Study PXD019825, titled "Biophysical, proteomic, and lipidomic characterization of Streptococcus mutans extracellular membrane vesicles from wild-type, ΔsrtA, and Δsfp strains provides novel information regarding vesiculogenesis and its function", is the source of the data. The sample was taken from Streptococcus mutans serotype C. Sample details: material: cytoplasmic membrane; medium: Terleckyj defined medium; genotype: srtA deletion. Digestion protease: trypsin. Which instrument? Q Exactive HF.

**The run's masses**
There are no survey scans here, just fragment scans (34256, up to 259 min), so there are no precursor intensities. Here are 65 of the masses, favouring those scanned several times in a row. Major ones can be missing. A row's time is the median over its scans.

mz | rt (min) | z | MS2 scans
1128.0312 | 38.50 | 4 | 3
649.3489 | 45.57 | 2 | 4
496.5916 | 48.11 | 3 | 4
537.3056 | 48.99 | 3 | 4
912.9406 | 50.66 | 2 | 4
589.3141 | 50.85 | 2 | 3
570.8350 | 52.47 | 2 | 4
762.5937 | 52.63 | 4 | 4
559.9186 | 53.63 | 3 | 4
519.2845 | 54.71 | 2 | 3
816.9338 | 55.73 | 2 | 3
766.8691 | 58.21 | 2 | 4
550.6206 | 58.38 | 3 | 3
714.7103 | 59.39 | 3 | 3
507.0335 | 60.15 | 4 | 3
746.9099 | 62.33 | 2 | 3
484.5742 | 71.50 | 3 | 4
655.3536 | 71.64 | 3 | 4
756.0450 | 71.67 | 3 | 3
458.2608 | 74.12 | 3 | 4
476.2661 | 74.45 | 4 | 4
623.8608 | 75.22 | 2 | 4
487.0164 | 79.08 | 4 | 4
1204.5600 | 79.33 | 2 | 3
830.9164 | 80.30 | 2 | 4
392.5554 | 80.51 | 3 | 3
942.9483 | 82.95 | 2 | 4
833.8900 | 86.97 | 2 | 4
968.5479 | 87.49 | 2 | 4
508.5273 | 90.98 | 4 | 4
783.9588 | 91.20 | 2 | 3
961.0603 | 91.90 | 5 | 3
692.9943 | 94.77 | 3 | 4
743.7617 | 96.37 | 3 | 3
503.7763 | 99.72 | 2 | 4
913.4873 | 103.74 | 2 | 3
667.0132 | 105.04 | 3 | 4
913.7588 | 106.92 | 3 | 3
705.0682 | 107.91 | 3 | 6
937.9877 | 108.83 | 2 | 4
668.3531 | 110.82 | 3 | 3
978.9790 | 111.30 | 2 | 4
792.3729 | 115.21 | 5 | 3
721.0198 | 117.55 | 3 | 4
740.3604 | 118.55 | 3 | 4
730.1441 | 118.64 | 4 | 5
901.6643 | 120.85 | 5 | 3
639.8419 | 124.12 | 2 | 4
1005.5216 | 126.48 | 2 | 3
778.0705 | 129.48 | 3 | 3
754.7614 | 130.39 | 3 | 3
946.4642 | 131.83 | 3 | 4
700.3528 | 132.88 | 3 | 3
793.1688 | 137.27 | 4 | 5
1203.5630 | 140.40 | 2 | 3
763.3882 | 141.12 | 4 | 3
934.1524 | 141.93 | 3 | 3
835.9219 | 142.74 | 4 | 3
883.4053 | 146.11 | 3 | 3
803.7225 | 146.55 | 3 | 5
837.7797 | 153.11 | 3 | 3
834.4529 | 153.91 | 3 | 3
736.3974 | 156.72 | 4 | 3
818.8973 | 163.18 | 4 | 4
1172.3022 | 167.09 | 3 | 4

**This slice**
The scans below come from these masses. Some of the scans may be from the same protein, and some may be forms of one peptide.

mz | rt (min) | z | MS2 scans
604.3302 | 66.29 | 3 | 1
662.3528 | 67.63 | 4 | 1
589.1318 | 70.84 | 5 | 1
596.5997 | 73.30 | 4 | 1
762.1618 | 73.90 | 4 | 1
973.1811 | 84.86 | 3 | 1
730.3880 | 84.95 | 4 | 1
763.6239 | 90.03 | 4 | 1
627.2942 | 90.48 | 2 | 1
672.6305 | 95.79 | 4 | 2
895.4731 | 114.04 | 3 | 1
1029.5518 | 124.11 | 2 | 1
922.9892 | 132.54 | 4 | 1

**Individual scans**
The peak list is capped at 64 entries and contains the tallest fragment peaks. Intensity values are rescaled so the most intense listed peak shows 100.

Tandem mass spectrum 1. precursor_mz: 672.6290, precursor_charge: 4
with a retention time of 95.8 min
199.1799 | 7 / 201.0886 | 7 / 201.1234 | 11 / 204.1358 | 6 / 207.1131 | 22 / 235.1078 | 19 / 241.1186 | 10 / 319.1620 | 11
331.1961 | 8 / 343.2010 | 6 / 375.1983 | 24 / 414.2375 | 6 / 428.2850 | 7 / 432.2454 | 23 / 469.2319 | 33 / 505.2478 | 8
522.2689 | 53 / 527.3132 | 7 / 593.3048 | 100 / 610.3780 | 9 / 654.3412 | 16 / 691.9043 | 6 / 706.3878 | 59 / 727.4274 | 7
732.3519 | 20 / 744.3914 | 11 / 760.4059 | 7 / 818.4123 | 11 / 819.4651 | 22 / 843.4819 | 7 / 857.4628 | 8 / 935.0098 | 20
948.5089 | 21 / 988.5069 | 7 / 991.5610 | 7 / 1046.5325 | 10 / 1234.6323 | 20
Peptide candidates:
  AKKPLILAGGGVNYAGASAELIAFAER [90%]
Protein: Acetolactate synthase (IGS65_006660, A0AAX1K113)
Matched peaks: 207.1131 is int. YA-CO, 235.1078 is int. YA, 375.1983 is y3, 505.2478 is y4-NH3, 522.2689 is y4, 593.3048 is y5, 610.3780 is b13++, 691.9043 is b14++, 706.3878 is y6, 727.4274 is b15++, 819.4651 is y7, 935.0098 is b20++, 948.5089 is y8, 991.5610 is b21++, 1234.6323 is y12

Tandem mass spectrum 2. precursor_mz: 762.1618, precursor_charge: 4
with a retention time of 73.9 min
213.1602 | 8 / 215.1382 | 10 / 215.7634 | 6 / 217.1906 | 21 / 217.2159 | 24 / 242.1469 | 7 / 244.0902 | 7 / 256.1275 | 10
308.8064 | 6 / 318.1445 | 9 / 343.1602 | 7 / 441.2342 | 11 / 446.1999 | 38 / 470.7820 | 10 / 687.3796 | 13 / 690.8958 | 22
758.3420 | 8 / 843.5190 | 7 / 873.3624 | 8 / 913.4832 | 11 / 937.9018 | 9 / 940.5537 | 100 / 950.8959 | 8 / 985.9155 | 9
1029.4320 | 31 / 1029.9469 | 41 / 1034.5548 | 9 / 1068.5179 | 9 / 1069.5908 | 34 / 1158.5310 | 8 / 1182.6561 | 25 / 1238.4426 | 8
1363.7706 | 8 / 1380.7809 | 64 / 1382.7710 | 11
Peptide candidates:
  VSSFNETTIKIPGYQPTIEPNNLQVKK [60%]
Protein: Acetolactate synthase (IGS65_006660, A0AAX1K113), if the peptide is right
Matched peaks: 215.1382 is int. TI, 242.1469 is int. LQ, 244.0902 is int. NE, 256.1275 is b3-H2O, 318.1445 is int. PGY, 441.2342 is int. PTIE, 446.1999 is int. PGYQ, 470.7820 is y8++, 690.8958 is y12++, 913.4832 is y16++, 940.5537 is y8, 1069.5908 is y9, 1182.6561 is y21-H2O++, 1363.7706 is y12-NH3, 1380.7809 is y12

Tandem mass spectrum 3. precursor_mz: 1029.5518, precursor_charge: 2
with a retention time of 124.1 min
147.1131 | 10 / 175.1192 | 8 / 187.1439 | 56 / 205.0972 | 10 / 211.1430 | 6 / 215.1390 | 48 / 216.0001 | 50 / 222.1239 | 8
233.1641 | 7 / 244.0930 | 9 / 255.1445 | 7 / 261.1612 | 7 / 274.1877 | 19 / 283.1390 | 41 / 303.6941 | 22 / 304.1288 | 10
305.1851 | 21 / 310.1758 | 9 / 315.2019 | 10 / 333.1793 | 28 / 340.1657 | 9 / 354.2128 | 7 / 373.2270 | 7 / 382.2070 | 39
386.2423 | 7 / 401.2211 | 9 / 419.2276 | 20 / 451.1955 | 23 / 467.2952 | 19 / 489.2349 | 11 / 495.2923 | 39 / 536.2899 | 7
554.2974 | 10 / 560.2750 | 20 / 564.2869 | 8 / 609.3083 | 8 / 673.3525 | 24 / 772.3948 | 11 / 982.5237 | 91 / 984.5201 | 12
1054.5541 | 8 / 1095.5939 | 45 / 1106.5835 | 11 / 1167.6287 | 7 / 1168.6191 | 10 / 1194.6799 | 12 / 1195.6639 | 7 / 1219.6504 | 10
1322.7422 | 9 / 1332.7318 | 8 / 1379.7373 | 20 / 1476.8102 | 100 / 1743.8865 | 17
Peptide candidates:
  TIFGYPGGAVLPLYDAIYK [99%]
Protein: Acetolactate synthase (IGS65_006660, A0AAX1K113)
Matched peaks: 147.1131 is y1, 187.1439 is a2, 205.0972 is int. FG, 211.1430 is int. LP, 215.1390 is b2, 233.1641 is int. IF-CO, 261.1612 is int. IF, 283.1390 is int. PGGA, 310.1758 is y2, 382.2070 is int. PGGAV, 401.2211 is b4-H2O, 419.2276 is b4, 489.2349 is int. PLYD, 495.2923 is int. PGGAVL, 560.2750 is int. PLYDA, 564.2869 is b5-H2O, 673.3525 is int. PLYDAI, 772.3948 is y6, 982.5237 is y8, 1095.5939 is y9, 1194.6799 is y10, 1322.7422 is y12, 1379.7373 is y13, 1476.8102 is y14

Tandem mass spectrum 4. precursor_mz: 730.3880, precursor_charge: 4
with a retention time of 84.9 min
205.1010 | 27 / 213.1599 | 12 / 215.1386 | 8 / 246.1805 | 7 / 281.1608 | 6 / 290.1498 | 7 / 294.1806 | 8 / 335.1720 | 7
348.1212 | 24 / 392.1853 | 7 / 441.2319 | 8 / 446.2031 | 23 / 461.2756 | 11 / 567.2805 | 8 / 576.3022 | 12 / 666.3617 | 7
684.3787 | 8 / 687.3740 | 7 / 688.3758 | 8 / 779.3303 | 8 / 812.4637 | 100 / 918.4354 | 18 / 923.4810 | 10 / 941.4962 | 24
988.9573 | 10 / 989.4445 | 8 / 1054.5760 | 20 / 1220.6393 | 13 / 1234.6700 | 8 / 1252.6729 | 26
Peptide candidates:
  VSSFNETTIKIPGYQPTIEPNNLQVK as its M+1 isotope [60%]
Protein: Acetolactate synthase (IGS65_006660, A0AAX1K113), if the peptide is right
Matched peaks: 215.1386 is int. TI, 246.1805 is y2, 441.2319 is int. PTIE, 567.2805 is int. PNNLQ, 812.4637 is y7, 923.4810 is y8-H2O, 941.4962 is y8, 1054.5760 is y9, 1220.6393 is b11, 1234.6700 is y11-H2O, 1252.6729 is y11

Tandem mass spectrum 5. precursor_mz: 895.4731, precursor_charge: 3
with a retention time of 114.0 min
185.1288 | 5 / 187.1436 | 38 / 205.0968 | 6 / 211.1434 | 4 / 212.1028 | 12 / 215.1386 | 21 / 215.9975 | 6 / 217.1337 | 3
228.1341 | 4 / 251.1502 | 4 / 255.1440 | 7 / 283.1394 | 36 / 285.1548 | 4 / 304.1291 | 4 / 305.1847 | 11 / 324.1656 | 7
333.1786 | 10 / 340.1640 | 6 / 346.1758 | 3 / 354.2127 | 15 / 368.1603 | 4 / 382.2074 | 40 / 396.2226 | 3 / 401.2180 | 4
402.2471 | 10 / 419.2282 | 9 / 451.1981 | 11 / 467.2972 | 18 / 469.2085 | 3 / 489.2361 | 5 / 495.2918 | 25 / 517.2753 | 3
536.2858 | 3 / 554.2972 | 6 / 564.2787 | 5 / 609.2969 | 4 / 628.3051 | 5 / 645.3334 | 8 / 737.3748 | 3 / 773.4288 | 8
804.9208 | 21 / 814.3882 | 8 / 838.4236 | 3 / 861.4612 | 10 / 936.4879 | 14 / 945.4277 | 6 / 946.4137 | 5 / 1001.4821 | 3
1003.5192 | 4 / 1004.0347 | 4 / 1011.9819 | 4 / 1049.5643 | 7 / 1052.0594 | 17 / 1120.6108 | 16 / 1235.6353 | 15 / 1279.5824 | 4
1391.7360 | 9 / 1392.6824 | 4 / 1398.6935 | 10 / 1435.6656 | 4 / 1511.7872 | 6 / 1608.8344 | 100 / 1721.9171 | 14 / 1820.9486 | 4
Relative to scan 3, the neutral mass is about 626.31 Da heavier. Recurring here: that scan's b2 and b4. Shifted by that mass: scan 3's y1 to 773.4288 (y6 here), y2 to 936.4879 (y7 here), y6 to 1398.6935 (y11 here), y8 to 1608.8344 (y13 here), y9 to 1721.9171 (y14 here).
Peptide candidates:
  TIFGYPGGAVLPLYDAIYKQDNIR [99%]
Protein: Acetolactate synthase (IGS65_006660, A0AAX1K113)
Matched peaks: 185.1288 is int. AI, 187.1436 is a2, 205.0968 is int. FG, 211.1434 is int. LP, 212.1028 is int. PGG, 215.1386 is b2, 228.1341 is int. NI, 283.1394 is int. PGGA, 285.1548 is int. GGAV, 368.1603 is int. FGY, 382.2074 is int. PGGAV, 401.2180 is b4-H2O, 402.2471 is y3, 419.2282 is b4, 489.2361 is int. PLYD, 495.2918 is int. PGGAVL, 517.2753 is y4, 564.2787 is b5-H2O, 628.3051 is y5-NH3, 645.3334 is y5, 773.4288 is y6, 804.9208 is y13++, 861.4612 is y14++, 936.4879 is y7, 1003.5192 is y18++, 1049.5643 is y8, 1052.0594 is y19++, 1120.6108 is y9, 1235.6353 is y10, 1398.6935 is y11, 1511.7872 is y12, 1608.8344 is y13, 1721.9171 is y14

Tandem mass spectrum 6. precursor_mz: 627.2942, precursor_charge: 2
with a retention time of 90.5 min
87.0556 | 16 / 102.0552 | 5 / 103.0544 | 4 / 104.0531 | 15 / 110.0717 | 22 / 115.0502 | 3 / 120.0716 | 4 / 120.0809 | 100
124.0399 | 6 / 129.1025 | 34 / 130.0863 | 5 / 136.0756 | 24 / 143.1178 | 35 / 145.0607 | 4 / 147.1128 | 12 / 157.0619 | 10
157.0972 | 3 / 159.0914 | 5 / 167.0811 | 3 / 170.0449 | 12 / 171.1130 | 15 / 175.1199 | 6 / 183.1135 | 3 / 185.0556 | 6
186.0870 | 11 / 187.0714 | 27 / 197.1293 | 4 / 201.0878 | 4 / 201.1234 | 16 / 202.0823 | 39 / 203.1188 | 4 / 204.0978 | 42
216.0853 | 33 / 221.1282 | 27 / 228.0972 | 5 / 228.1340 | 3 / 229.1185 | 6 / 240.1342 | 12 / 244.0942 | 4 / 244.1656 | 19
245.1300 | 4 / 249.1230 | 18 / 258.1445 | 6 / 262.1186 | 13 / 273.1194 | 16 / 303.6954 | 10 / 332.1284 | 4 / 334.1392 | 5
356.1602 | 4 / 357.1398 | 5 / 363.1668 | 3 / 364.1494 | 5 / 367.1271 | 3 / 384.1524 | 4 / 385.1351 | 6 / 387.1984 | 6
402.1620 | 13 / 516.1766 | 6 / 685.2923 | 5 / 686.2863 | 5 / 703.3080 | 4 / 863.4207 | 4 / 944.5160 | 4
Peptide candidates:
  SNAEMLGVTFNA [90%]
Protein: Acetolactate synthase (IGS65_006660, A0AAX1K113)
Matched peaks: 87.0556 is immonium N, 102.0552 is immonium E, 104.0531 is immonium M, 120.0809 is immonium F, 185.0556 is b2-NH3, 186.0870 is y2-H2O, 187.0714 is y2-NH3, 202.0823 is b2, 204.0978 is y2, 240.1342 is int. GVT-H2O, 258.1445 is int. GVT, 273.1194 is b3, 332.1284 is int. AEM, 334.1392 is y3-NH3, 363.1668 is int. TFN, 384.1524 is b4-H2O, 385.1351 is b4-NH3, 402.1620 is b4, 516.1766 is b5-NH3, 685.2923 is b7-H2O, 686.2863 is b7-NH3, 703.3080 is b7

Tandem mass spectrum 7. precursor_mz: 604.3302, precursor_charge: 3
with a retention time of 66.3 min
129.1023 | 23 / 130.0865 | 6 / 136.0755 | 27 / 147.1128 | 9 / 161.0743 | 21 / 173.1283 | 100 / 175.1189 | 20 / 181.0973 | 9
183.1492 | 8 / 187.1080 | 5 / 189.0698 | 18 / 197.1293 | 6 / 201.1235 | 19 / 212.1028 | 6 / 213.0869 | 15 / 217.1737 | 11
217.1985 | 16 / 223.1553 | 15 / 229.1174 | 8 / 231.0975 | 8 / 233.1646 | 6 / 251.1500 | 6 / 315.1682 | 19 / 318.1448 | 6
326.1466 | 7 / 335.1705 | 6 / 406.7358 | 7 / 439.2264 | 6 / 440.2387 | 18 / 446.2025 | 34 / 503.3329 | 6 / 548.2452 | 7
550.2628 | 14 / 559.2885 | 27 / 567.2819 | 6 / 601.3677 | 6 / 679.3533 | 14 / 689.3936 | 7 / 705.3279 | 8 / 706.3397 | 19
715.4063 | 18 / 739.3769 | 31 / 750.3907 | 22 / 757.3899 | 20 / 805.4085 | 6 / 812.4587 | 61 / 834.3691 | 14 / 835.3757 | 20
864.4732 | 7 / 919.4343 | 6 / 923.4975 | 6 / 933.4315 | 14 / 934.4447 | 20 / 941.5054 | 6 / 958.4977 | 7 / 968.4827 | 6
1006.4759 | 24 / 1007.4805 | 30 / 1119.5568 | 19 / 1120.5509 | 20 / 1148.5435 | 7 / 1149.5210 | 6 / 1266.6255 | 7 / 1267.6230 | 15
Peptide candidates:
  IPGYQPTIEPNNLQVK [90%]
Protein: Acetolactate synthase (IGS65_006660, A0AAX1K113)
Matched peaks: 129.1023 is y1-H2O, 130.0865 is y1-NH3, 136.0755 is immonium Y, 147.1128 is y1, 183.1492 is a2, 318.1448 is int. PGY, 326.1466 is int. PNN, 406.7358 is y7++, 446.2025 is int. PGYQ, 559.2885 is b5, 601.3677 is y5, 715.4063 is y6, 739.3769 is b7-H2O, 757.3899 is b7, 812.4587 is y7, 923.4975 is y8-H2O, 941.5054 is y8

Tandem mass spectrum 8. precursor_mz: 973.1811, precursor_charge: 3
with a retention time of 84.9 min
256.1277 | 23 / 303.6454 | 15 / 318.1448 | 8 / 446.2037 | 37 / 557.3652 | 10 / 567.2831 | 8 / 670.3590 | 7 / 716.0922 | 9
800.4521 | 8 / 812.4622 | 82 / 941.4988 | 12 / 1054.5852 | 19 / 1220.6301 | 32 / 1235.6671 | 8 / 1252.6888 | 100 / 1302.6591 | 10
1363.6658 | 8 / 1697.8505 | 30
Peptide candidates:
  VSSFNETTIKIPGYQPTIEPNNLQVK [60%]
Protein: Acetolactate synthase (IGS65_006660, A0AAX1K113), if the peptide is right
Matched peaks: 256.1277 is b3-H2O, 318.1448 is int. PGY, 446.2037 is int. PGYQ, 567.2831 is int. PNNLQ, 812.4622 is y7, 941.4988 is y8, 1054.5852 is y9, 1220.6301 is b11, 1235.6671 is y11-NH3, 1252.6888 is y11

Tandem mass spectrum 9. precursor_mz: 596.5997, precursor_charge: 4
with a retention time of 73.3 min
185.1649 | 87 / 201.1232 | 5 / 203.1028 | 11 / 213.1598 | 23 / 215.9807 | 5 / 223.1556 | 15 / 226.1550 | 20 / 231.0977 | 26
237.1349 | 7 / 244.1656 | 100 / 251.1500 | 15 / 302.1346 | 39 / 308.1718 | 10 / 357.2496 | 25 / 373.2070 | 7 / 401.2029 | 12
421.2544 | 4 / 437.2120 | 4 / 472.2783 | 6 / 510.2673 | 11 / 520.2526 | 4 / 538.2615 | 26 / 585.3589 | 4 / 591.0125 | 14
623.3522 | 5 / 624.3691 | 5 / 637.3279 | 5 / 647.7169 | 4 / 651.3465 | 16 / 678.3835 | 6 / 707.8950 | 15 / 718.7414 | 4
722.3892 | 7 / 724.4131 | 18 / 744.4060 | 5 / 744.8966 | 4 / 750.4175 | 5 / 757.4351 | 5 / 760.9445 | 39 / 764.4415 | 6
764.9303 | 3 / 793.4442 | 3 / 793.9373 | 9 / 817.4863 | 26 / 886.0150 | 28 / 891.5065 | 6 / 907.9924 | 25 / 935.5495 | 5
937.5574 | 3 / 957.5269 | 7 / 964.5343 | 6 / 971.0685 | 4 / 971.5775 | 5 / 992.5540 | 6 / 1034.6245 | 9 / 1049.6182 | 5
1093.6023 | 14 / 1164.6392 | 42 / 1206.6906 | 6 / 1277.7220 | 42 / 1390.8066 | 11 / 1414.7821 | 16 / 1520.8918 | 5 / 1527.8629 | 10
Peptide candidates:
  IVTEAVHIATTGRPGPVVIDLPK [99%]
Protein: Acetolactate synthase (IGS65_006660, A0AAX1K113)
Matched peaks: 185.1649 is a2, 201.1232 is int. VT, 203.1028 is int. TT, 213.1598 is b2, 223.1556 is int. HI-CO, 226.1550 is y2-H2O, 231.0977 is int. TE, 237.1349 is int. VH, 244.1656 is y2, 251.1500 is int. HI, 302.1346 is int. TEA, 308.1718 is int. AVH, 357.2496 is y3, 401.2029 is int. VTEA, 421.2544 is int. AVHI, 437.2120 is int. EAVH, 472.2783 is y4, 585.3589 is y5, 591.0125 is y17+++, 647.7169 is y19+++, 724.4131 is y21+++, 750.4175 is b7, 757.4351 is y22+++, 760.9445 is y15++, 817.4863 is y16++, 886.0150 is y17++, 891.5065 is b18-NH3++, 935.5495 is y18++, 971.0685 is y19++, 971.5775 is y19++ isotope, 1034.6245 is y10, 1520.8918 is y15

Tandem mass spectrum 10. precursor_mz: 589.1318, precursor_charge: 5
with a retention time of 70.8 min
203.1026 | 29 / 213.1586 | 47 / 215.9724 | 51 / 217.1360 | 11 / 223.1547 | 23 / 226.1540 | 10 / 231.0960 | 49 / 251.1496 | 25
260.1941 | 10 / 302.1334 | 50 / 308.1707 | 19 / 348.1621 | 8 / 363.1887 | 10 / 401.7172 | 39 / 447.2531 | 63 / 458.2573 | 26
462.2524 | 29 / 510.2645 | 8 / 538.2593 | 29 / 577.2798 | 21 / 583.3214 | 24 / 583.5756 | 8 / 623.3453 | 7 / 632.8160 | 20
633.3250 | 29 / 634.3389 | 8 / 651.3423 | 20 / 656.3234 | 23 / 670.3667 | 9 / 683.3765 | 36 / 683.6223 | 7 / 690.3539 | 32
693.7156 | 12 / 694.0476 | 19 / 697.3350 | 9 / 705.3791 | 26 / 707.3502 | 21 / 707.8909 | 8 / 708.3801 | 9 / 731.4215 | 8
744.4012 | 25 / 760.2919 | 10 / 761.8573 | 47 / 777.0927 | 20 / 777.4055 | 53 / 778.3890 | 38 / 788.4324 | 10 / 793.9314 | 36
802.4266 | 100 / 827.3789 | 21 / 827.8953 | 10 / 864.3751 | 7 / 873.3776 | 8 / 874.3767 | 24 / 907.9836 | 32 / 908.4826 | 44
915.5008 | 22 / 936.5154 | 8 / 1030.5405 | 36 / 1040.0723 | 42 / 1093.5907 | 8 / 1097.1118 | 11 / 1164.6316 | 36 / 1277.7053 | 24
Relative to scan 9, this peptide measures about 558.25 Da heavier. The peaks in common include scan 9's b2. Shifted by that mass, divided by the ion's charge: scan 9's y2 to 802.4266 (y7 here), y3 to 915.5008 (y8 here), y4 to 1030.5405 (y9 here), y15++ to 1040.0723 (y20++ here), y17+++ to 777.0927 (y22+++ here).
Peptide candidates:
  IVTEAVHIATTGRPGPVVIDLPKDVSEK [90%]
Protein: Acetolactate synthase (IGS65_006660, A0AAX1K113)
Matched peaks: 213.1586 is b2, 302.1334 is int. TEA, 308.1707 is int. AVH, 363.1887 is y3, 401.7172 is y7++, 458.2573 is y8++, 462.2524 is y4, 577.2798 is y5, 656.3234 is int. PKDVSE, 693.7156 is y20+++, 694.0476 is y20+++ isotope, 705.3791 is y6, 731.4215 is y21+++, 777.0927 is y22+++, 788.4324 is y15-NH3++, 802.4266 is y7, 915.5008 is y8, 1030.5405 is y9, 1040.0723 is y20++

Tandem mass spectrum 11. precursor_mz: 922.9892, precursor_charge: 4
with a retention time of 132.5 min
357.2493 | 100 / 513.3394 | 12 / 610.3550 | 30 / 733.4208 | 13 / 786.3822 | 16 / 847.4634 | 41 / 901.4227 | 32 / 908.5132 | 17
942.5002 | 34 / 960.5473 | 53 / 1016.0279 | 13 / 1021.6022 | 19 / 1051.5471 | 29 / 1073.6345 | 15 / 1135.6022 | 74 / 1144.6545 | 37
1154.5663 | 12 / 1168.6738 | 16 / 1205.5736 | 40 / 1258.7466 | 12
Peptide candidates:
  LANPGKEVVLFVGDGGFQMTNQELAILNGYGVPIK [90%]
Protein: Acetolactate synthase (IGS65_006660, A0AAX1K113)
Matched peaks: 357.2493 is y3, 513.3394 is y5, 610.3550 is int. PGKEVV, 733.4208 is y7, 847.4634 is y8, 908.5132 is b9, 960.5473 is y9, 1021.6022 is b10, 1073.6345 is y10, 1144.6545 is y11, 1168.6738 is b11

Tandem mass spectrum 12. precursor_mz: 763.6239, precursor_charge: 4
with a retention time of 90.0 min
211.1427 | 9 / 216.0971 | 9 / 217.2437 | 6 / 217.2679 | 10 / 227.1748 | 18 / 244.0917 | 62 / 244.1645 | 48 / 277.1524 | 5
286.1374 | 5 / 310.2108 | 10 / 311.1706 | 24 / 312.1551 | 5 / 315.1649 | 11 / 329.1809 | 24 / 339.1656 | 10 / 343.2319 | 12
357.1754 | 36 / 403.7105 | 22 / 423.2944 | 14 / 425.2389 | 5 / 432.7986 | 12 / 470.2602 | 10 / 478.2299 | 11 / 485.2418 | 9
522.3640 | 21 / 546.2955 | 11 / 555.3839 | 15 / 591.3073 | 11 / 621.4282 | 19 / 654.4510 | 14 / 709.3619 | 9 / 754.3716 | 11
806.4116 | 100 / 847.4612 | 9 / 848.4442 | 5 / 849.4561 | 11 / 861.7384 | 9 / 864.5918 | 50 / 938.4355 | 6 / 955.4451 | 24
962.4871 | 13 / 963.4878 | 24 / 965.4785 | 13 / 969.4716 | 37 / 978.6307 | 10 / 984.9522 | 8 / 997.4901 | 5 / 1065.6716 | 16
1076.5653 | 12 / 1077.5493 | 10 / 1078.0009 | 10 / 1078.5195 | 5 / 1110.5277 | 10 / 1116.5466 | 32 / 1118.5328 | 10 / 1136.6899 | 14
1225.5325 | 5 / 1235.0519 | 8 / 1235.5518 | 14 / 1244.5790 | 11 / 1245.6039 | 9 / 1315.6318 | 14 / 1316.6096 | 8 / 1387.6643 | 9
Peptide candidates:
  GDAIIITDVGQHQMWAAQFYPYKNER [90%]
Protein: Acetolactate synthase (IGS65_006660, A0AAX1K113)
Matched peaks: 216.0971 is a3, 244.0917 is b3, 329.1809 is a4, 339.1656 is b4-H2O, 357.1754 is b4, 403.7105 is y6++, 470.2602 is b5, 485.2418 is y7++, 546.2955 is y4, 709.3619 is y5, 806.4116 is y6, 969.4716 is y7, 984.9522 is y15++, 1116.5466 is y8, 1118.5328 is y18-NH3++, 1235.0519 is y20++, 1235.5518 is y20++ isotope, 1244.5790 is b22-H2O++, 1315.6318 is y10

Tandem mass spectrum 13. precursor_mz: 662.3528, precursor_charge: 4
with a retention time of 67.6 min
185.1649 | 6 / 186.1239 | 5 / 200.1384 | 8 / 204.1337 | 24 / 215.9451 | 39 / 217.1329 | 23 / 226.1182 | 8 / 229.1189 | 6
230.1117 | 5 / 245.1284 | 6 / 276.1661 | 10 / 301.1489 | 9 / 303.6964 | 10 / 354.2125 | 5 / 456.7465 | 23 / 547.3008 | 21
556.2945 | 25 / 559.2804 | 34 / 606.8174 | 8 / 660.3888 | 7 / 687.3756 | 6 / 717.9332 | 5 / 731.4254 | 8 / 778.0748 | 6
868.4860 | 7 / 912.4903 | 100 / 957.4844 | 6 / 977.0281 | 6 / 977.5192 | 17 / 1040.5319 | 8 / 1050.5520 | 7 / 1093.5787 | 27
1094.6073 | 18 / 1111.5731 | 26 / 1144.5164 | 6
Peptide candidates:
  APFSYKFDQEVIKPQHAIETIGK [90%]
Protein: Acetolactate synthase (IGS65_006660, A0AAX1K113)
Matched peaks: 186.1239 is y2-H2O, 204.1337 is y2, 547.3008 is y5, 660.3888 is y6, 731.4254 is y7, 868.4860 is y8, 977.0281 is y17++, 1050.5520 is b18++, 1093.5787 is y10

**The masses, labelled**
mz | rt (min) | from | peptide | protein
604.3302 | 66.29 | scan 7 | IPGYQPTIEPNNLQVK | Acetolactate synthase (A0AAX1K113)
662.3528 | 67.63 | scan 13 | APFSYKFDQEVIKPQHAIETIGK | Acetolactate synthase (A0AAX1K113)
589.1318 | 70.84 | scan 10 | IVTEAVHIATTGRPGPVVIDLPKDVSEK | Acetolactate synthase (A0AAX1K113)
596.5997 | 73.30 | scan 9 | IVTEAVHIATTGRPGPVVIDLPK | Acetolactate synthase (A0AAX1K113)
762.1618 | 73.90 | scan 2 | VSSFNETTIKIPGYQPTIEPNNLQVKK (uncertain) | Acetolactate synthase (A0AAX1K113), if the peptide is right
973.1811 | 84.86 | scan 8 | VSSFNETTIKIPGYQPTIEPNNLQVK (uncertain) | Acetolactate synthase (A0AAX1K113), if the peptide is right
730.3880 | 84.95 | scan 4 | VSSFNETTIKIPGYQPTIEPNNLQVK as its M+1 isotope (uncertain) | Acetolactate synthase (A0AAX1K113), if the peptide is right
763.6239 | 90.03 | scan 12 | GDAIIITDVGQHQMWAAQFYPYKNER | Acetolactate synthase (A0AAX1K113)
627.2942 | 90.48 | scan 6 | SNAEMLGVTFNA | Acetolactate synthase (A0AAX1K113)
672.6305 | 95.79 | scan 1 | AKKPLILAGGGVNYAGASAELIAFAER | Acetolactate synthase (A0AAX1K113)
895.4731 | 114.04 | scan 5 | TIFGYPGGAVLPLYDAIYKQDNIR | Acetolactate synthase (A0AAX1K113)
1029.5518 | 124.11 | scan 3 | TIFGYPGGAVLPLYDAIYK | Acetolactate synthase (A0AAX1K113)
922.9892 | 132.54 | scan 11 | LANPGKEVVLFVGDGGFQMTNQELAILNGYGVPIK | Acetolactate synthase (A0AAX1K113)

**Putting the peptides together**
- Scans 1, 3, 5, 6, 7, 9, 10, 11, 12 and 13: 10 peptides of Acetolactate synthase (IGS65_006660, A0AAX1K113). These scans cover residues 27-50, 147-174, 186-201, 210-236, 359-381, 385-410, 433-467 and 556-567 of its 567 residues. Scans 2, 4 and 8 may belong here too.